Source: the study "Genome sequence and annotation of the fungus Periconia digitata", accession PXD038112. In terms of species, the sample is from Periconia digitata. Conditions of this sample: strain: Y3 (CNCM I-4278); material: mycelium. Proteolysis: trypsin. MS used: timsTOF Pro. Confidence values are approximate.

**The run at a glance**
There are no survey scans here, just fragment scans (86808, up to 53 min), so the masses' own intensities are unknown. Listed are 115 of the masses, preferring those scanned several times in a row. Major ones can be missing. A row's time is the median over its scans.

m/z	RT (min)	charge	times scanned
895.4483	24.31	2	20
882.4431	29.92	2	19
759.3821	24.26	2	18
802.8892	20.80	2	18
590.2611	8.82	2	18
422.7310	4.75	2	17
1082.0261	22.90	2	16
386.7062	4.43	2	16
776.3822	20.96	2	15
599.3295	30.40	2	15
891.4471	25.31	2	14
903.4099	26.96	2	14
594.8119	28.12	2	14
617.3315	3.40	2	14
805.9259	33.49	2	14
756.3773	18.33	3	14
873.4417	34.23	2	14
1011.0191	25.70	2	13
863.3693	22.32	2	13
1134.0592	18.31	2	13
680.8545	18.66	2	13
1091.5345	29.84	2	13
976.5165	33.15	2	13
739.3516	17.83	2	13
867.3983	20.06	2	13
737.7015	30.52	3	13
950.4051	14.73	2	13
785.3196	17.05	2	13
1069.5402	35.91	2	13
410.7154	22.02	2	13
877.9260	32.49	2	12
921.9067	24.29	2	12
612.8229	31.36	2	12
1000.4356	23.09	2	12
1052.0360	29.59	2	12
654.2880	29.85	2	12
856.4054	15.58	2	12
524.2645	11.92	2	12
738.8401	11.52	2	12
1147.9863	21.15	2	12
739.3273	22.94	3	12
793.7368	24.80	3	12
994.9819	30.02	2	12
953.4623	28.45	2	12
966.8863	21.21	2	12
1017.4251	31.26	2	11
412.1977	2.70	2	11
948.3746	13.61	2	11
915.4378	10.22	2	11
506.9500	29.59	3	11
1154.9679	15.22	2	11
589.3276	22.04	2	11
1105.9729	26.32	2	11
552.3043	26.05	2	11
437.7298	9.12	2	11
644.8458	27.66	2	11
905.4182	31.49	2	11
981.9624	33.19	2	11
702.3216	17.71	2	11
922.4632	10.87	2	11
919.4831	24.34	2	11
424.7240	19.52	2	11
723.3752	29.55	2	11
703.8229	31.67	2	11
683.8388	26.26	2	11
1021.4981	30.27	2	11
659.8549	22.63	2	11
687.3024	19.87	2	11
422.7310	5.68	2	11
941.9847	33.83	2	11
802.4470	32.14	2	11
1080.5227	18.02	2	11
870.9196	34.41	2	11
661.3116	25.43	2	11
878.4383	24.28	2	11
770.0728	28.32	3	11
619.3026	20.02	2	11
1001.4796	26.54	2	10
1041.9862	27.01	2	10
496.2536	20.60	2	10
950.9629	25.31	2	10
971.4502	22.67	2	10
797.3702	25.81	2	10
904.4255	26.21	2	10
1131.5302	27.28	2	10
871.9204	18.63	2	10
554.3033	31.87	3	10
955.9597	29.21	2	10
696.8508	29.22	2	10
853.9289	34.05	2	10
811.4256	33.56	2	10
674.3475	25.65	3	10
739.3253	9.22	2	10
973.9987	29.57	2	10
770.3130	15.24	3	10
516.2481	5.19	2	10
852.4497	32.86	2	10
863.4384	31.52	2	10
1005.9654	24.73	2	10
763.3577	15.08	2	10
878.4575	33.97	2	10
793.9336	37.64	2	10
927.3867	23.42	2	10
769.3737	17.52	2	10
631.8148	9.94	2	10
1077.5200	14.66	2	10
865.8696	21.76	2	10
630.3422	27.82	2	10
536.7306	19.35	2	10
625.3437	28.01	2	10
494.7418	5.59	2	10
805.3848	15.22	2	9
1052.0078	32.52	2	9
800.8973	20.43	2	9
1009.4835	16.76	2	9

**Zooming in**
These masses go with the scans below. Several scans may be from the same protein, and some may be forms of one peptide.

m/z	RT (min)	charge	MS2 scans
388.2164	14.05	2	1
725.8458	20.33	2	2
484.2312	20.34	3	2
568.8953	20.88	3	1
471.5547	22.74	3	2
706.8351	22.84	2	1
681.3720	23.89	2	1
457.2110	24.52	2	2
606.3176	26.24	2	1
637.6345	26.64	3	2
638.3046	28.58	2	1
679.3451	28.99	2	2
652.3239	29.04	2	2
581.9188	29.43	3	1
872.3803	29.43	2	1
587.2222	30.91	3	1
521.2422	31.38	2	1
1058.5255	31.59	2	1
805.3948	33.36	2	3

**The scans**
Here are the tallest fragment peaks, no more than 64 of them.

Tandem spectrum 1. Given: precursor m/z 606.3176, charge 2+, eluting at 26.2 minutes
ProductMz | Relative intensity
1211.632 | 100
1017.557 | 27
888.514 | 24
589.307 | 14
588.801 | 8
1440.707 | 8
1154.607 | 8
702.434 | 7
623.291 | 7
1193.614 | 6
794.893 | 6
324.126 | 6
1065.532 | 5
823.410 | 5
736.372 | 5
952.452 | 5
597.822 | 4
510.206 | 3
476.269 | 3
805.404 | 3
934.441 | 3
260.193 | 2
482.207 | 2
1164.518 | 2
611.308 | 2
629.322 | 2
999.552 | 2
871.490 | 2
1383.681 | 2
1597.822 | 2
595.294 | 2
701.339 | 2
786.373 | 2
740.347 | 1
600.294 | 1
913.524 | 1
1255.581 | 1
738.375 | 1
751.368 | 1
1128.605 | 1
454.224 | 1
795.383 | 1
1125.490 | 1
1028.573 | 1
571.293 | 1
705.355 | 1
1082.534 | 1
Interpretation: GHEWIISEIK
Confidence: 0.99
Annotation: 260.193 = y2, 324.126 = b3, 476.269 = y4, 510.206 = b4, 595.294 = a5, 623.291 = b5, 702.434 = y6, 736.372 = b6, 805.404 = b7-H2O, 823.410 = b7, 871.490 = y7-NH3, 888.514 = y7, 934.441 = b8-H2O, 952.452 = b8, 999.552 = y8-H2O, 1017.557 = y8, 1065.532 = b9, 1154.607 = y9, 1211.632 = prec

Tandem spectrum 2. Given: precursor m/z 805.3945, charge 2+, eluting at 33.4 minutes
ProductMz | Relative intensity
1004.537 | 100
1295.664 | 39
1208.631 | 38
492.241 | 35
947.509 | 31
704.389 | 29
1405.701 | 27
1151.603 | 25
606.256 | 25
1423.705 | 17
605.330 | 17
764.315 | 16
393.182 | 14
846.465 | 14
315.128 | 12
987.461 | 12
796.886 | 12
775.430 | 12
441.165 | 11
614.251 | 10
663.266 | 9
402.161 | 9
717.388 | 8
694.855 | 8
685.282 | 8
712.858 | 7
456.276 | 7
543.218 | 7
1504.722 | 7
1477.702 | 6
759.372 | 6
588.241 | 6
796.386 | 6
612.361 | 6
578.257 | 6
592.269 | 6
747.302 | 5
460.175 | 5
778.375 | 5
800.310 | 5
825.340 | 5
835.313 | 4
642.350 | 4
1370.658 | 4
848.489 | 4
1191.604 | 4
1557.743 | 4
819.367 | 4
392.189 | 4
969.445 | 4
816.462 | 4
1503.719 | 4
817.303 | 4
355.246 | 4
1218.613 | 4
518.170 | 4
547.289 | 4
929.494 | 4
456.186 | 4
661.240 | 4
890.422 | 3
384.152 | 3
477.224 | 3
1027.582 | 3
Interpretation: DAQSGFGTAAVIVMDK
Confidence: 0.99
Annotation: 315.128 = b3, 384.152 = b4-H2O, 393.182 = y3, 402.161 = b4, 441.165 = b5-H2O, 492.241 = y4, 588.241 = b6-H2O, 605.330 = y5, 606.256 = b6, 663.266 = b7, 704.389 = y6, 747.302 = b8-NH3, 764.315 = b8, 775.430 = y7, 796.386 = prec-H2O 2+, 796.886 = prec-NH3 2+, 846.465 = y8, 929.494 = y9-H2O, 947.509 = y9, 987.461 = b11-H2O, 1004.537 = y10, 1151.603 = y11, 1191.604 = y12-NH3, 1208.631 = y12, 1295.664 = y13, 1405.701 = y14-H2O, 1423.705 = y14, 1477.702 = y15-NH3

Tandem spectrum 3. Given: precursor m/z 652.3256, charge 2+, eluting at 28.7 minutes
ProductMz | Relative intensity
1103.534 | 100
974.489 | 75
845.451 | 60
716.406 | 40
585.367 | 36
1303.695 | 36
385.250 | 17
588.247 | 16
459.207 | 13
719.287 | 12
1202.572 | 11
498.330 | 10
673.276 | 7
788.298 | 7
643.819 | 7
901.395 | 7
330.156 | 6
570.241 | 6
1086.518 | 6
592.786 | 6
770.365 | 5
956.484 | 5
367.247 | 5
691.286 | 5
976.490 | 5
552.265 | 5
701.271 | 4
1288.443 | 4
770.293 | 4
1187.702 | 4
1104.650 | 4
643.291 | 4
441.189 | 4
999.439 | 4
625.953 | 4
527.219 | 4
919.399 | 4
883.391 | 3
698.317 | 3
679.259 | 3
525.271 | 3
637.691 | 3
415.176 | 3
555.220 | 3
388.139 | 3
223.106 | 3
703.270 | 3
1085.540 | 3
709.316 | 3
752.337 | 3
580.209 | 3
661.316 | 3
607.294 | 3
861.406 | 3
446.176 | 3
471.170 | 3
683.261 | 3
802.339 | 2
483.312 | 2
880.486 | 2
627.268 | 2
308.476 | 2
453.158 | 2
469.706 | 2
Interpretation: TVEEEMSIPLR
Confidence: 0.99
Annotation: 385.250 = y3, 441.189 = b4-H2O, 459.207 = b4, 498.330 = y4, 552.265 = y9 2+, 570.241 = b5-H2O, 585.367 = y5, 588.247 = b5, 643.819 = prec-NH3 2+, 691.286 = a6, 701.271 = b6-H2O, 716.406 = y6, 719.287 = b6, 788.298 = b7-H2O, 845.451 = y7, 901.395 = b8-H2O, 919.399 = b8, 956.484 = y8-H2O, 974.489 = y8, 1086.518 = y9-NH3, 1103.534 = y9

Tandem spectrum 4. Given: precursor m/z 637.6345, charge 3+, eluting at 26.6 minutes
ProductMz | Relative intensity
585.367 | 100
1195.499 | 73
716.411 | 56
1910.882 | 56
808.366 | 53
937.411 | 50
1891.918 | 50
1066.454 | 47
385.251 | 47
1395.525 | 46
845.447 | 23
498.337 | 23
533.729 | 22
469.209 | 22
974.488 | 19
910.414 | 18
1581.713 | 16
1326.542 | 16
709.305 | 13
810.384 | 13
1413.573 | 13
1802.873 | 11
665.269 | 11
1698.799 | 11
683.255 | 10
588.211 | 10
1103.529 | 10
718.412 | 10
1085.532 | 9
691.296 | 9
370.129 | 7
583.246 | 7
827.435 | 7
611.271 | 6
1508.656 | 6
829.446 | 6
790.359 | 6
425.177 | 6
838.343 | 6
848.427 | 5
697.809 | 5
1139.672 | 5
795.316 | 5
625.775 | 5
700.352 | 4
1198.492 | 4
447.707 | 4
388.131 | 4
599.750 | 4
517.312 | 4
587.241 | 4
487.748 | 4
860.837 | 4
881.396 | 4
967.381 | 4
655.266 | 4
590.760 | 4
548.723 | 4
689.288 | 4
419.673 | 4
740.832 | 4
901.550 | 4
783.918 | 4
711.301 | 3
Against scan 3, the neutral mass is about 607.25 Da heavier. Shared peaks include scan 3's y3, y4, y5, y6, y7, y8 and y9. Shifted by that mass: scan 3's b4 to 1066.454 (b9 here), b5 to 1195.499 (b10 here), b6 to 1326.542 (b11 here).
Interpretation: VNHPC[Carbamidomethyl]TVEEEMSIPLR
Confidence: 0.99
Annotation: 385.251 = y3, 388.131 = int. EEE, 469.209 = b8 2+, 487.748 = y8 2+, 498.337 = y4, 533.729 = b9 2+, 585.367 = y5, 587.241 = int. PC[Carbamidomethyl]TVE, 691.296 = b6-H2O, 709.305 = b6, 716.411 = y6, 790.359 = b7-H2O, 808.366 = b7, 827.435 = y7-H2O, 845.447 = y7, 937.411 = b8, 974.488 = y8, 1066.454 = b9, 1085.532 = y9-H2O, 1103.529 = y9, 1195.499 = b10, 1326.542 = b11, 1413.573 = b12, 1910.882 = prec

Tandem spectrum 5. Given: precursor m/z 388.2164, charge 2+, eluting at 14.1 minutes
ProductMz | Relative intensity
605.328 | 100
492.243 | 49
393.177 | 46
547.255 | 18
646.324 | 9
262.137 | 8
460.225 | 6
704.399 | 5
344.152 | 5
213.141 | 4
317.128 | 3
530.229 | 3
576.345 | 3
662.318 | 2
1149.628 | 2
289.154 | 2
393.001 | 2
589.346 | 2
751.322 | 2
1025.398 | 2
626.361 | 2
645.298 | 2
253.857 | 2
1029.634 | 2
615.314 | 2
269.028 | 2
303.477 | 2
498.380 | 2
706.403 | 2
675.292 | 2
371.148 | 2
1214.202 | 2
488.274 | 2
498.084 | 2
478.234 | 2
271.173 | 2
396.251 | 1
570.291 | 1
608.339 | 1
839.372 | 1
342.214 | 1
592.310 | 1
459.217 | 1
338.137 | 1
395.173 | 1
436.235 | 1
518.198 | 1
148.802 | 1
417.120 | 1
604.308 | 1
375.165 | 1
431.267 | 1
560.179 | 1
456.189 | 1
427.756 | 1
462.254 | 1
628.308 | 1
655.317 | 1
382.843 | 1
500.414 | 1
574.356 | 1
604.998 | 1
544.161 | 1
Against scan 2, the neutral mass is about 834.36 Da lighter. Recurring here: scan 2's y3, y4, y5 and y6.
Interpretation: AVIVMDK
Confidence: 0.99
Annotation: 262.137 = y2, 375.165 = y3-H2O, 393.177 = y3, 492.243 = y4, 605.328 = y5, 704.399 = y6

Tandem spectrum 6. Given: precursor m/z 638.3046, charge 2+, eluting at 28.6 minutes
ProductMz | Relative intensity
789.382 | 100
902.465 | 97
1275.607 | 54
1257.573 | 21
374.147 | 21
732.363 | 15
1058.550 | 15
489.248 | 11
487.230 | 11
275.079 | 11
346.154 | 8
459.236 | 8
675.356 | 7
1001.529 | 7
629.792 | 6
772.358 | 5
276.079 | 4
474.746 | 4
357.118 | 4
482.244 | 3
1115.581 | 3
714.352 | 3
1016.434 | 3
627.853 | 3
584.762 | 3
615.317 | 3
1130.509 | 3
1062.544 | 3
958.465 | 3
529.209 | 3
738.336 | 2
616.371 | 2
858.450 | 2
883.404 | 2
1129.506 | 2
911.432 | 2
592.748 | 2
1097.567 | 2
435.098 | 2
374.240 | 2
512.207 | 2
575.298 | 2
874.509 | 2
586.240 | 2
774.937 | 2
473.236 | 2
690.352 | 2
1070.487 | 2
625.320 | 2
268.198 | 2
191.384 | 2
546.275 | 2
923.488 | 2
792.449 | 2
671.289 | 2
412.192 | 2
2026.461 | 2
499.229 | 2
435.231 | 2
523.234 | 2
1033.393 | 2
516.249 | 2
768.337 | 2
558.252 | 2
Interpretation: C[Carbamidomethyl]GGVIGGWDNLK
Confidence: 0.99
Annotation: 275.079 = b3, 346.154 = a4, 374.147 = b4, 374.240 = y3, 459.236 = a5, 487.230 = b5, 629.792 = prec-NH3 2+, 714.352 = y6-H2O, 732.363 = y6, 772.358 = y7-NH3, 789.382 = y7, 902.465 = y8, 1001.529 = y9, 1016.434 = b10, 1058.550 = y10, 1097.567 = y11-H2O, 1115.581 = y11, 1129.506 = b11, 1130.509 = b11 M+1, 1275.607 = prec

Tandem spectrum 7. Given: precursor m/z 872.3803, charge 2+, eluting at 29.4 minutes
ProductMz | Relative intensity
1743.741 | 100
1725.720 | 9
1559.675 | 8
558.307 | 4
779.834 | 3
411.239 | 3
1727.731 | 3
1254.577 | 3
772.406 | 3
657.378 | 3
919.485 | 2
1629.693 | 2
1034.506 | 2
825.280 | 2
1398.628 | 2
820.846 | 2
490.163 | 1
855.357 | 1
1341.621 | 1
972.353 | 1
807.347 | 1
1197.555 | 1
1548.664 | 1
Interpretation: NAC[Carbamidomethyl]GSGYDFDVFVHR
Confidence: 0.99
Annotation: 411.239 = y3, 490.163 = b5, 558.307 = y4, 657.378 = y5, 772.406 = y6, 779.834 = y13 2+, 825.280 = b8, 919.485 = y7, 972.353 = b9, 1034.506 = y8, 1197.555 = y9, 1254.577 = y10, 1341.621 = y11, 1398.628 = y12, 1629.693 = y14, 1743.741 = prec

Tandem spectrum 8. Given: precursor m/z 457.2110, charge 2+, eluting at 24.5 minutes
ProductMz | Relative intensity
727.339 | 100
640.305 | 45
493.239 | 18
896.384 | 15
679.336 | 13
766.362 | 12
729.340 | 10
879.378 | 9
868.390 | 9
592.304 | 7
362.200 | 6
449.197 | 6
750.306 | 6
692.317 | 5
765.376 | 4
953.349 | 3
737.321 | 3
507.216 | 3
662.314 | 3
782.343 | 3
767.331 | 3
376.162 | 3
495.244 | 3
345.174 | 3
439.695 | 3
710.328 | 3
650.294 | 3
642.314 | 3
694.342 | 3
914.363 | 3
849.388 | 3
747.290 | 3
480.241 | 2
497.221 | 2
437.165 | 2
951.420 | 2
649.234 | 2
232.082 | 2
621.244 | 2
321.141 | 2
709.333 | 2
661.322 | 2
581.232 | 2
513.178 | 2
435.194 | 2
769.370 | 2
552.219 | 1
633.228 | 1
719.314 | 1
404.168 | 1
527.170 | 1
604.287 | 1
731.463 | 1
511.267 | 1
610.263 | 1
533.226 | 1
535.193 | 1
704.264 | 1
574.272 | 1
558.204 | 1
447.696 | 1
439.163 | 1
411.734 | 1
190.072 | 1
Interpretation: WSFMNTK
Confidence: 0.99
Annotation: 345.174 = y3-NH3, 362.200 = y3, 493.239 = y4, 552.219 = b4, 640.305 = y5, 649.234 = b5-NH3, 709.333 = y6-H2O, 727.339 = y6

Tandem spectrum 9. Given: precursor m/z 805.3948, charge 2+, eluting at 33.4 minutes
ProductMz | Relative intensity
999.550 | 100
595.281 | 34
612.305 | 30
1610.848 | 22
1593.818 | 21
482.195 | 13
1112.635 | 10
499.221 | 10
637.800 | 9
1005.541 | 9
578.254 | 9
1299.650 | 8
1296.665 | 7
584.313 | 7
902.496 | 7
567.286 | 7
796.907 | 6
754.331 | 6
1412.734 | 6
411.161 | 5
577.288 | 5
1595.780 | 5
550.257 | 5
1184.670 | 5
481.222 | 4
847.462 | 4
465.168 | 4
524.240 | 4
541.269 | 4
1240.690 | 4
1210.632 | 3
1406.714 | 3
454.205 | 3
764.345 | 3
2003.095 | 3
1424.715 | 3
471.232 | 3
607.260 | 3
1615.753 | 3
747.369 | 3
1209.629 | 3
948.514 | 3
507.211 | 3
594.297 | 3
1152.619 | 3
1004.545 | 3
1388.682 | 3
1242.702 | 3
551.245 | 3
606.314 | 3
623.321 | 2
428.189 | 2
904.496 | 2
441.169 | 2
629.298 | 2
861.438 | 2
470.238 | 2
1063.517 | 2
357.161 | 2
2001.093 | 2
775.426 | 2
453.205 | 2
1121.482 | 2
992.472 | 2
Interpretation: DAQSGFGTAAVIVMDK
Confidence: 0.60
Close rivals: none of these [0.40]
Annotation: 441.169 = b5-H2O, 775.426 = y7, 1004.545 = y10, 1406.714 = y14-NH3
Further peaks fit a co-eluting peptide: AANNGALPPDLSLMVK, charge 2, m/z 805.93; its peaks: 428.189 = b5, 902.496 = y8, 999.550 = y9, 1112.635 = y10, 1240.690 = y12

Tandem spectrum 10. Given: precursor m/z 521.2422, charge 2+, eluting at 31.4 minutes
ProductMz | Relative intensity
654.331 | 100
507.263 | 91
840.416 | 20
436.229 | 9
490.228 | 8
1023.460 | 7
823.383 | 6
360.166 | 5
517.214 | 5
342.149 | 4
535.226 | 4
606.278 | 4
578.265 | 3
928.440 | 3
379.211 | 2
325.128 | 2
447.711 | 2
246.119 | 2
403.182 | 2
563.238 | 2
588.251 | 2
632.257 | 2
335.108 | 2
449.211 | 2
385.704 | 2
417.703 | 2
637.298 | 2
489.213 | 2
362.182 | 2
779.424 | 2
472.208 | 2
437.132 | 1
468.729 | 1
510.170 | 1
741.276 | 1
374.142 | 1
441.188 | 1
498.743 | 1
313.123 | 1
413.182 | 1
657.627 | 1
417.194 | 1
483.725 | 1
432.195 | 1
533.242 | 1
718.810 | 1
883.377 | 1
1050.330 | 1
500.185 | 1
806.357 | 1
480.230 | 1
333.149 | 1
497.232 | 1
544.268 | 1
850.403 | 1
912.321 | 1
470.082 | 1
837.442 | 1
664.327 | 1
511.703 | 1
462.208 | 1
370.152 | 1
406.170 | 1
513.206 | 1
Interpretation: GGSWFAGFGR
Confidence: 0.99
Annotation: 362.182 = y3-NH3, 370.152 = b4-H2O, 379.211 = y3, 436.229 = y4, 483.725 = y9-H2O 2+, 507.263 = y5, 517.214 = b5-H2O, 535.226 = b5, 588.251 = b6-H2O, 606.278 = b6, 637.298 = y6-NH3, 654.331 = y6, 823.383 = y7-NH3, 840.416 = y7

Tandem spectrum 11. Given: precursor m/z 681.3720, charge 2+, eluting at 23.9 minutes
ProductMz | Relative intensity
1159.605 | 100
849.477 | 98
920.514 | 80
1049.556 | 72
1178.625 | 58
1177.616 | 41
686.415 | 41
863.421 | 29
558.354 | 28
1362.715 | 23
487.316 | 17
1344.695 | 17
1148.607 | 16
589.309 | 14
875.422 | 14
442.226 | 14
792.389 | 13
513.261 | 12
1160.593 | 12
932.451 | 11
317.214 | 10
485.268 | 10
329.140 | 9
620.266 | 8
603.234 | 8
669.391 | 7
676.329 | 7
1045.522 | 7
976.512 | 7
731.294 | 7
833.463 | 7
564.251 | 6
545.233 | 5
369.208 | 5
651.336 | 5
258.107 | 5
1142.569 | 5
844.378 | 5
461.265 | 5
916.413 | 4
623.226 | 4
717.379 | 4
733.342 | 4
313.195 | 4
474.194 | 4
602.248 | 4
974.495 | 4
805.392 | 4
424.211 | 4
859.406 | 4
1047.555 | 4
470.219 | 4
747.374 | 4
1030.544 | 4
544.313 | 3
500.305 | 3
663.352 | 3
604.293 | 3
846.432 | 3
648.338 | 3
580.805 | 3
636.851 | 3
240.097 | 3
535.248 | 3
Interpretation: AIQEAYQAGLIGK
Confidence: 0.99
Annotation: 240.097 = int. QE-H2O, 258.107 = int. QE, 317.214 = y3, 424.211 = b4-H2O, 442.226 = b4, 485.268 = a5, 487.316 = y5, 513.261 = b5, 558.354 = y6, 580.805 = y11-NH3 2+, 589.309 = y11 2+, 636.851 = y12-H2O 2+, 669.391 = y7-NH3, 676.329 = b6, 686.415 = y7, 849.477 = y8, 875.422 = b8, 920.514 = y9, 932.451 = b9, 1045.522 = b10, 1049.556 = y10, 1159.605 = y11-H2O, 1160.593 = y11-NH3, 1177.616 = y11, 1178.625 = y11 M+1

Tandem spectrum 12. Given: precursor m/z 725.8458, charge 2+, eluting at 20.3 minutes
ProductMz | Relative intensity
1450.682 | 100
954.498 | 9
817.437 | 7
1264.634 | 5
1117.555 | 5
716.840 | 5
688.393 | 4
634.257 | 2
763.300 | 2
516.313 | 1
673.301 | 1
Interpretation: GEFYHEATVLER
Confidence: 0.99
Annotation: 516.313 = y4, 634.257 = b5, 688.393 = y6, 716.840 = prec-H2O 2+, 763.300 = b6, 817.437 = y7, 954.498 = y8, 1117.555 = y9, 1264.634 = y10, 1450.682 = prec

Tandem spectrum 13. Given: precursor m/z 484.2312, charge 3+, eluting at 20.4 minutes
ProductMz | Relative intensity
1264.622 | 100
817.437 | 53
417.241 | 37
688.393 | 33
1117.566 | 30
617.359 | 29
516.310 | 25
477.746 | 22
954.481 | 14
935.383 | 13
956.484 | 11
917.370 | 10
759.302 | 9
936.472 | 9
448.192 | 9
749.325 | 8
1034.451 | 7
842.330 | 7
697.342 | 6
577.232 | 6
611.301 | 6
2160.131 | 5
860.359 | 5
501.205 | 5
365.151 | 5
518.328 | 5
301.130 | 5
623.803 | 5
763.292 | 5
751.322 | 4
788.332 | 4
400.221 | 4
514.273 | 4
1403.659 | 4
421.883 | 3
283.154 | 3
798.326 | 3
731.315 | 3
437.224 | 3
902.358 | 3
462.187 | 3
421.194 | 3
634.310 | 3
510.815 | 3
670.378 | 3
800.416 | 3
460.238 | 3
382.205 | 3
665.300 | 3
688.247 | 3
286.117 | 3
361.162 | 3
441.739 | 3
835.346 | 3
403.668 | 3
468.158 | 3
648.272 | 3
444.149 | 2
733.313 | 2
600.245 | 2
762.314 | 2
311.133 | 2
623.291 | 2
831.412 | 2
Same neutral mass as scan 12, in a different charge state and at about the same time. The peaks in common include scan 12's b6, y4, y6, y7, y8, y9 and y10.
Interpretation: GEFYHEATVLER
Confidence: 0.99
Annotation: 301.130 = int. YH, 400.221 = y3-NH3, 417.241 = y3, 448.192 = int. FYH, 477.746 = y8 2+, 501.205 = int. YHEA, 516.310 = y4, 577.232 = int. EFYH, 617.359 = y5, 623.803 = y10-H2O 2+, 670.378 = y6-H2O, 688.393 = y6, 697.342 = y11 2+, 763.292 = b6, 800.416 = y7-NH3, 817.437 = y7, 917.370 = b8-H2O, 935.383 = b8, 936.472 = y8-H2O, 954.481 = y8, 1034.451 = b9, 1117.566 = y9, 1264.622 = y10

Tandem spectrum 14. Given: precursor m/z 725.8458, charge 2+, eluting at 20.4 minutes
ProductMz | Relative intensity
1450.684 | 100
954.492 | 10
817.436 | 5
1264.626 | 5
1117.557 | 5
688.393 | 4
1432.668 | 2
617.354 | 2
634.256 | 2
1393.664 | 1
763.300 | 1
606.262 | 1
The same precursor as scan 12 and at about the same time. Recurring here: that scan's b5, b6, y6, y7, y8, y9 and y10.
Interpretation: GEFYHEATVLER
Confidence: 0.99
Annotation: 606.262 = a5, 617.354 = y5, 634.256 = b5, 688.393 = y6, 763.300 = b6, 817.436 = y7, 954.492 = y8, 1117.557 = y9, 1264.626 = y10, 1393.664 = y11, 1450.684 = prec

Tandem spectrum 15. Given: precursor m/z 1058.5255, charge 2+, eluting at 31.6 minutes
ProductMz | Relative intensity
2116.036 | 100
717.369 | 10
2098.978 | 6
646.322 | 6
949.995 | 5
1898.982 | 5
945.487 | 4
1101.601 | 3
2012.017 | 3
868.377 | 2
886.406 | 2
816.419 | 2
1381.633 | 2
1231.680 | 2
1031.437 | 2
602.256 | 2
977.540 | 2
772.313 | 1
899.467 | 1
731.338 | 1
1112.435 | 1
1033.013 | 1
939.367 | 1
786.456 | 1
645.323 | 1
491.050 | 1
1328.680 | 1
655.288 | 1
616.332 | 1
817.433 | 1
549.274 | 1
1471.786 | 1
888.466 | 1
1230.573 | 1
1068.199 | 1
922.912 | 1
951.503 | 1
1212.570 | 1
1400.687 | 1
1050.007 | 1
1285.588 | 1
Interpretation: GC[Carbamidomethyl]PSTVANVETIAVAPTIC[Carbamidomethyl]R
Confidence: 0.90
Annotation: 549.274 = y4, 602.256 = b6, 646.322 = y5, 655.288 = b7-H2O, 717.369 = y6, 816.419 = y7, 868.377 = b9-H2O, 886.406 = b9, 949.995 = y18 2+, 1050.007 = prec-NH3 2+, 1101.601 = y10, 1212.570 = b12-NH3, 1898.982 = y18, 2116.036 = prec

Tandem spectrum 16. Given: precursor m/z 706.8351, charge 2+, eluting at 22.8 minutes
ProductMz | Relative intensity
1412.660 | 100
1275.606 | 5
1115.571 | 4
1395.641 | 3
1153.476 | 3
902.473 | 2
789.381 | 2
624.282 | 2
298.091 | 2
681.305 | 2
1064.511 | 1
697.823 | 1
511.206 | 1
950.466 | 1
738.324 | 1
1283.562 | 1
Against scan 6, the neutral mass is about 137.06 Da heavier. Shared peaks include that scan's y7, y8 and y11. Moved by the same mass: scan 6's b4 to 511.206 (b5 here), b5 to 624.282 (b6 here), b10 to 1153.476 (b11 here).
Interpretation: HC[Carbamidomethyl]GGVIGGWDNLK
Confidence: 0.99
Annotation: 298.091 = b2, 511.206 = b5, 624.282 = b6, 681.305 = b7, 697.823 = prec-H2O 2+, 738.324 = b8, 789.381 = y7, 902.473 = y8, 1115.571 = y11, 1153.476 = b11, 1275.606 = y12, 1412.660 = prec

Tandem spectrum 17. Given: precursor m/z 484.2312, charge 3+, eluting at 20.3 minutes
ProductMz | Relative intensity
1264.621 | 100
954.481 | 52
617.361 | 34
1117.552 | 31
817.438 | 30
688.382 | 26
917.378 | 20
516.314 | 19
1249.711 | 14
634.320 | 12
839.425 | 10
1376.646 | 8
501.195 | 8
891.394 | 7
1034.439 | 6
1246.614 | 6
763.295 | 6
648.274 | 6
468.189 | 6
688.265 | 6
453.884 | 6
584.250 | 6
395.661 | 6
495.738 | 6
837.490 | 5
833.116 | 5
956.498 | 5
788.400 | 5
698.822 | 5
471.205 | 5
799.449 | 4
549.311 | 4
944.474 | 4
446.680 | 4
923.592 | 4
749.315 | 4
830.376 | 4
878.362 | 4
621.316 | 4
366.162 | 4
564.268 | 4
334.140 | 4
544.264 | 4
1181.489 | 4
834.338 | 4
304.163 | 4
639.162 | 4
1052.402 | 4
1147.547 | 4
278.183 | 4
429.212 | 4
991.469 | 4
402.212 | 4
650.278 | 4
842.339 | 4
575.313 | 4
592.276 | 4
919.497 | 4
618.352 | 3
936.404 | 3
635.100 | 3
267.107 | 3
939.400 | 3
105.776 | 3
Same precursor as scan 13 and at about the same time. Shared peaks include that scan's b6, b9, y4, y5, y7, y9 and y10.
Interpretation: GEFYHEATVLER
Confidence: 0.99
Annotation: 267.107 = int. HE, 304.163 = y2, 334.140 = b3, 468.189 = b8 2+, 516.314 = y4, 617.361 = y5, 763.295 = b6, 817.438 = y7, 834.338 = b7, 917.378 = b8-H2O, 1034.439 = b9, 1117.552 = y9, 1147.547 = b10, 1246.614 = y10-H2O, 1264.621 = y10, 1376.646 = y11-NH3

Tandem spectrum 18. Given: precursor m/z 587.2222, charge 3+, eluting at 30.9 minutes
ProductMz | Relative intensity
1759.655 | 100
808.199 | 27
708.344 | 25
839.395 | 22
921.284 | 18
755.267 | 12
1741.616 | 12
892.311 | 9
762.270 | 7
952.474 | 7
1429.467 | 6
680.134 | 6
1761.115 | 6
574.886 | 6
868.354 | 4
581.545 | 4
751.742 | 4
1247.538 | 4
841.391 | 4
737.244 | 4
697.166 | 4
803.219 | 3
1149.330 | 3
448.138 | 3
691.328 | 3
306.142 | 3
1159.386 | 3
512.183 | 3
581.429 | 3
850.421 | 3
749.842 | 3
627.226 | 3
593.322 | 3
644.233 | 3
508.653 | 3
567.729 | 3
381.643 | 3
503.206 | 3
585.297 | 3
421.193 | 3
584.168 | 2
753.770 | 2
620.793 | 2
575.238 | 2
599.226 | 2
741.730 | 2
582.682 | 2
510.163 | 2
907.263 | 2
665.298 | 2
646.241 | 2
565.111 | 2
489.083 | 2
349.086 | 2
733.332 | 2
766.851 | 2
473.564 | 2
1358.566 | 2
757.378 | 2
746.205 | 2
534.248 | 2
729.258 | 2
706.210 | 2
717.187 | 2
Interpretation: HVC[Carbamidomethyl]DDQLMDFDALK + an iron(III) ion in place of three protons (+52.911 Da) (site open)
Confidence: 0.90
Annotation: 512.183 = b4, 581.545 = prec-NH3 3+, 584.168 = b9 2+, 593.322 = y5, 680.134 = b5, 691.328 = y6-NH3, 706.210 = b11-H2O 2+, 708.344 = y6, 741.730 = b12-H2O 2+, 753.770 = y12-NH3 2+, 762.270 = y12 2+, 808.199 = b6, 839.395 = y7, 921.284 = b7, 952.474 = y8, 1149.330 = b9-H2O, 1759.655 = prec

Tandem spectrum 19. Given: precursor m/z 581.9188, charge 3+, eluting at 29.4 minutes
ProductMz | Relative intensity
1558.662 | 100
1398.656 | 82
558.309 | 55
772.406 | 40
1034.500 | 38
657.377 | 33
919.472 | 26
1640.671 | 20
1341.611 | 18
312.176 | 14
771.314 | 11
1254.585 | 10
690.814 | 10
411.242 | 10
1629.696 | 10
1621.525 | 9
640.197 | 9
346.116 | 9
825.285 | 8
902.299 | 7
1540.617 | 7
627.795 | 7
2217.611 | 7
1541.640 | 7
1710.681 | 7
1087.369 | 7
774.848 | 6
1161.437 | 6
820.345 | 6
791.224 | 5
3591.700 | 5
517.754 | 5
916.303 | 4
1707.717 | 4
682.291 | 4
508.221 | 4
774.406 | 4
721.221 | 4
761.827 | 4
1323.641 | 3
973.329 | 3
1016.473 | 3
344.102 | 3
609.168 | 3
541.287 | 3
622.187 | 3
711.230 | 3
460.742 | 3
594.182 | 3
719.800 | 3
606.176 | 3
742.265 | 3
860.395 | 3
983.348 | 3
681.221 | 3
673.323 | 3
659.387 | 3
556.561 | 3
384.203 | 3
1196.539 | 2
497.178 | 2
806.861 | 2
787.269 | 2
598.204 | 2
Same neutral mass as scan 7, at another charge and at about the same time. The peaks in common include that scan's y4, y5, y6, y7, y8, y10, y11 and y14.
Interpretation: NAC[Carbamidomethyl]GSGYDFDVFVHR
Confidence: 0.99
Annotation: 312.176 = y2, 346.116 = b3, 384.203 = int. FVH, 411.242 = y3, 517.754 = y8 2+, 541.287 = y4-NH3, 558.309 = y4, 627.795 = y10 2+, 657.377 = y5, 690.814 = y12-H2O 2+, 771.314 = y13-NH3 2+, 772.406 = y6, 825.285 = b8, 919.472 = y7, 1034.500 = y8, 1087.369 = b10, 1254.585 = y10, 1341.611 = y11, 1541.640 = y13-NH3, 1558.662 = y13, 1629.696 = y14

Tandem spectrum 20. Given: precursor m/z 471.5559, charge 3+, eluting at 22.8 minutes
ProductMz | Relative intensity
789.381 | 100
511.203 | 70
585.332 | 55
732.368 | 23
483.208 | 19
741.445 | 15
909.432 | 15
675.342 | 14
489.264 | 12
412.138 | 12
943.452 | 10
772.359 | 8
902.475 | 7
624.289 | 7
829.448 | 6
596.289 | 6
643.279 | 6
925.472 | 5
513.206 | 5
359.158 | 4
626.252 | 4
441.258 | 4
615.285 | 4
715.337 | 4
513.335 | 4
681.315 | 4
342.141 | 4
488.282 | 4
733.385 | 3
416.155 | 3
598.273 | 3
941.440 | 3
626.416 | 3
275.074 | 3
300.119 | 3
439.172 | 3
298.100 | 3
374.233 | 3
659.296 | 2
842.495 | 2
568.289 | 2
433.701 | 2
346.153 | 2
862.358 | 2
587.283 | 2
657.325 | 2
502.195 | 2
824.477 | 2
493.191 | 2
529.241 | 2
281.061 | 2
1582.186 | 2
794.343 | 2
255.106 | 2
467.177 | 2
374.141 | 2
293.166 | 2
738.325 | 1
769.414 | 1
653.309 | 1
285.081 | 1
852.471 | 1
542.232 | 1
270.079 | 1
Same neutral mass as scan 16, at another charge and at about the same time. The peaks in common include scan 16's b5, b6, b7, b8, y7 and y8.
Interpretation: HC[Carbamidomethyl]GGVIGGWDNLK
Confidence: 0.99
Annotation: 298.100 = b2, 374.233 = y3, 412.138 = b4, 416.155 = int. WDN, 483.208 = a5, 489.264 = y4, 493.191 = b5-H2O, 511.203 = b5, 529.241 = int. WDNL, 624.289 = b6, 657.325 = y5-H2O, 675.342 = y5, 681.315 = b7, 715.337 = y6-NH3, 732.368 = y6, 738.325 = b8, 772.359 = y7-NH3, 789.381 = y7, 902.475 = y8

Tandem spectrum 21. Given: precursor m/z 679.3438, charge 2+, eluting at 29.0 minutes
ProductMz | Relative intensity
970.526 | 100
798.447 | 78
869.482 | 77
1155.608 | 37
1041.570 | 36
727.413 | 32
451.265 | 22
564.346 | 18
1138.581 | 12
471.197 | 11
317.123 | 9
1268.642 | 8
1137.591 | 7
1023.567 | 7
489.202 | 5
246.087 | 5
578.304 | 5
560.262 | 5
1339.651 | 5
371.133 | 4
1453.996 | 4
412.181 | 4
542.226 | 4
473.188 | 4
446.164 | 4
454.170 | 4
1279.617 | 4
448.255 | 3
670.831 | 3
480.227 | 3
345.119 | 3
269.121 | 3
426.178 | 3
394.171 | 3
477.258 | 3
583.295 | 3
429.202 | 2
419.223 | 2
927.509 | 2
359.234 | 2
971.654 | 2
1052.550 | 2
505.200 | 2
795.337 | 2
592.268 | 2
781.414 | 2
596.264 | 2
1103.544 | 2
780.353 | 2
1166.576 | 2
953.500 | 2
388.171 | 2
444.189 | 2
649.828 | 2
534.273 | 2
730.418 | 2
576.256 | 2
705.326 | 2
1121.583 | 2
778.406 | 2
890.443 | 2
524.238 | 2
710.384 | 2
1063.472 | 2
Interpretation: AMNATAAYIYIR
Confidence: 0.99
Annotation: 246.087 = int. MN, 317.123 = b3, 371.133 = b4-NH3, 388.171 = b4, 419.223 = int. AAYI, 451.265 = y3, 471.197 = b5-H2O, 477.258 = y8-NH3 2+, 489.202 = b5, 542.226 = b6-H2O, 564.346 = y4, 578.304 = y10 2+, 670.831 = prec-NH3 2+, 710.384 = y5-NH3, 727.413 = y5, 781.414 = y6-NH3, 798.447 = y6, 869.482 = y7, 953.500 = y8-NH3, 970.526 = y8, 1023.567 = y9-H2O, 1041.570 = y9, 1137.591 = y10-H2O, 1138.581 = y10-NH3, 1155.608 = y10, 1268.642 = y11-H2O

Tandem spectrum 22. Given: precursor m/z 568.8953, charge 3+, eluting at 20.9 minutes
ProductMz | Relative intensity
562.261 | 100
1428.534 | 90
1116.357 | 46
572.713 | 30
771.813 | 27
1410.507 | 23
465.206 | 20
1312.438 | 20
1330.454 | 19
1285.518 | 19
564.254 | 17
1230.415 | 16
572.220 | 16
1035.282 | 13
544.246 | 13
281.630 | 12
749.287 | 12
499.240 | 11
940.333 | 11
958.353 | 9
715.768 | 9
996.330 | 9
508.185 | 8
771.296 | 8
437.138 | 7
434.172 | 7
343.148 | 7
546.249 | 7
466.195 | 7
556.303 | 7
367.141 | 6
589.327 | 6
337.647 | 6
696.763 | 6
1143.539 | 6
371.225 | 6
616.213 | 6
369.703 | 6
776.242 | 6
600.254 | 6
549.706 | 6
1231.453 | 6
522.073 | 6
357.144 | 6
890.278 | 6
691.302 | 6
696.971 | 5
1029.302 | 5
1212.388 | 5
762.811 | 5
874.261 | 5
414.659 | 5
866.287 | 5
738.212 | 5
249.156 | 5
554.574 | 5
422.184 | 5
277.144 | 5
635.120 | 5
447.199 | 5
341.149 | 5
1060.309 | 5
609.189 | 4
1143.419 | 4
Interpretation: YLVVNADEGEPGTC[Carbamidomethyl]K with an iron(III) ion in place of three protons (+52.911 Da) (unlocalised)
Confidence: 0.90
Annotation: 249.156 = a2, 281.630 = y5 2+, 337.647 = y6-NH3 2+, 447.199 = y4-H2O, 465.206 = y4, 544.246 = y5-H2O, 562.261 = y5, 589.327 = b5, 691.302 = y6, 762.811 = y14-NH3 2+, 771.296 = y14 2+, 940.333 = b8-NH3, 1116.357 = y10, 1143.419 = b10, 1212.388 = y11-H2O, 1230.415 = y11, 1312.438 = y12-NH3, 1410.507 = y13-H2O, 1428.534 = y13

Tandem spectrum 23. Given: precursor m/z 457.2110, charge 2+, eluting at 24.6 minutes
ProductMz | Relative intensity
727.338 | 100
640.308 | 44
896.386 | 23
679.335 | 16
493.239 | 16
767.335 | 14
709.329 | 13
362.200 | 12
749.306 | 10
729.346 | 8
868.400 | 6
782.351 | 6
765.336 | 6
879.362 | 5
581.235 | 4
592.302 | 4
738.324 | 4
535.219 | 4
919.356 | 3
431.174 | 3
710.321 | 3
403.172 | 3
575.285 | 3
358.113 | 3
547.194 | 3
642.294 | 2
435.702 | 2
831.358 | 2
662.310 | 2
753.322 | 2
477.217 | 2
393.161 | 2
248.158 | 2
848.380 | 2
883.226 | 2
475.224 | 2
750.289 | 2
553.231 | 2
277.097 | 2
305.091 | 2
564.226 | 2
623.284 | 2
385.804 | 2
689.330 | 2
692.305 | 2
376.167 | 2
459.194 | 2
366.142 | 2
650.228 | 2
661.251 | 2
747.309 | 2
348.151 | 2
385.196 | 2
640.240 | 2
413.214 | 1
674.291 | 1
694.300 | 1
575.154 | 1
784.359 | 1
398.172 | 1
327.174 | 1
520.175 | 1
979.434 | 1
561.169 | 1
The same precursor as scan 8 and at about the same time. Shared peaks include scan 8's y3, y4, y5 and y6.
Interpretation: WSFMNTK
Confidence: 0.99
Annotation: 248.158 = y2, 362.200 = y3, 366.142 = int. SFM, 403.172 = b3-H2O, 475.224 = y4-H2O, 493.239 = y4, 623.284 = y5-NH3, 640.308 = y5, 709.329 = y6-H2O, 727.338 = y6, 749.306 = b6-H2O, 750.289 = b6-NH3

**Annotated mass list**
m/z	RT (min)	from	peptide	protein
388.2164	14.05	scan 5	AVIVMDK	NADH dehydrogenase [ubiquinone] flavoprotein 1, mitochondrial (A0A9W4XJF3)
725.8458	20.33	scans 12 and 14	GEFYHEATVLER	NADH dehydrogenase [ubiquinone] flavoprotein 1, mitochondrial (A0A9W4XJF3)
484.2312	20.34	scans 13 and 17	GEFYHEATVLER	NADH dehydrogenase [ubiquinone] flavoprotein 1, mitochondrial (A0A9W4XJF3)
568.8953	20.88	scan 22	YLVVNADEGEPGTC[Carbamidomethyl]K and an iron(III) ion in place of three protons (+52.911 Da), position not fixed by the fragments	NADH dehydrogenase [ubiquinone] flavoprotein 1, mitochondrial (A0A9W4XJF3)
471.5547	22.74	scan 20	HC[Carbamidomethyl]GGVIGGWDNLK	NADH dehydrogenase [ubiquinone] flavoprotein 1, mitochondrial (A0A9W4XJF3)
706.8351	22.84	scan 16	HC[Carbamidomethyl]GGVIGGWDNLK	NADH dehydrogenase [ubiquinone] flavoprotein 1, mitochondrial (A0A9W4XJF3)
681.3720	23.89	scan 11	AIQEAYQAGLIGK	NADH dehydrogenase [ubiquinone] flavoprotein 1, mitochondrial (A0A9W4XJF3)
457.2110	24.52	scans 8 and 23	WSFMNTK	NADH dehydrogenase [ubiquinone] flavoprotein 1, mitochondrial (A0A9W4XJF3)
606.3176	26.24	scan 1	GHEWIISEIK	NADH dehydrogenase [ubiquinone] flavoprotein 1, mitochondrial (A0A9W4XJF3)
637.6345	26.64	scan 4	VNHPC[Carbamidomethyl]TVEEEMSIPLR	NADH dehydrogenase [ubiquinone] flavoprotein 1, mitochondrial (A0A9W4XJF3)
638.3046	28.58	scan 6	C[Carbamidomethyl]GGVIGGWDNLK	NADH dehydrogenase [ubiquinone] flavoprotein 1, mitochondrial (A0A9W4XJF3)
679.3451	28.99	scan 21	AMNATAAYIYIR	NADH dehydrogenase [ubiquinone] flavoprotein 1, mitochondrial (A0A9W4XJF3)
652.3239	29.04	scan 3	TVEEEMSIPLR	NADH dehydrogenase [ubiquinone] flavoprotein 1, mitochondrial (A0A9W4XJF3)
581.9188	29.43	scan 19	NAC[Carbamidomethyl]GSGYDFDVFVHR	NADH dehydrogenase [ubiquinone] flavoprotein 1, mitochondrial (A0A9W4XJF3)
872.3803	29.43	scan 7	NAC[Carbamidomethyl]GSGYDFDVFVHR	NADH dehydrogenase [ubiquinone] flavoprotein 1, mitochondrial (A0A9W4XJF3)
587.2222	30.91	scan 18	HVC[Carbamidomethyl]DDQLMDFDALK + an iron(III) ion in place of three protons (+52.911 Da) (site open)	NADH dehydrogenase [ubiquinone] flavoprotein 1, mitochondrial (A0A9W4XJF3)
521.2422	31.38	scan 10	GGSWFAGFGR	NADH dehydrogenase [ubiquinone] flavoprotein 1, mitochondrial (A0A9W4XJF3)
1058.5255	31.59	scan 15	GC[Carbamidomethyl]PSTVANVETIAVAPTIC[Carbamidomethyl]R	NADH dehydrogenase [ubiquinone] flavoprotein 1, mitochondrial (A0A9W4XJF3)
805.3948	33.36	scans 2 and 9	DAQSGFGTAAVIVMDK	NADH dehydrogenase [ubiquinone] flavoprotein 1, mitochondrial (A0A9W4XJF3)

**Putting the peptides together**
- Scans 1, 2, 3, 4, 5, 6, 7, 8, 10, 11, 12, 13, 14, 15, 16, 17, 18, 19, 20, 21, 22 and 23: 16 peptides of NADH dehydrogenase [ubiquinone] flavoprotein 1, mitochondrial (PDIGIT_LOCUS3753, A0A9W4XJF3). These scans cover residues 92-101, 119-125, 135-149, 171-222, 260-279, 281-290, 305-320, 326-338 and 353-382 of its 504 residues. Scan 9 may belong here too.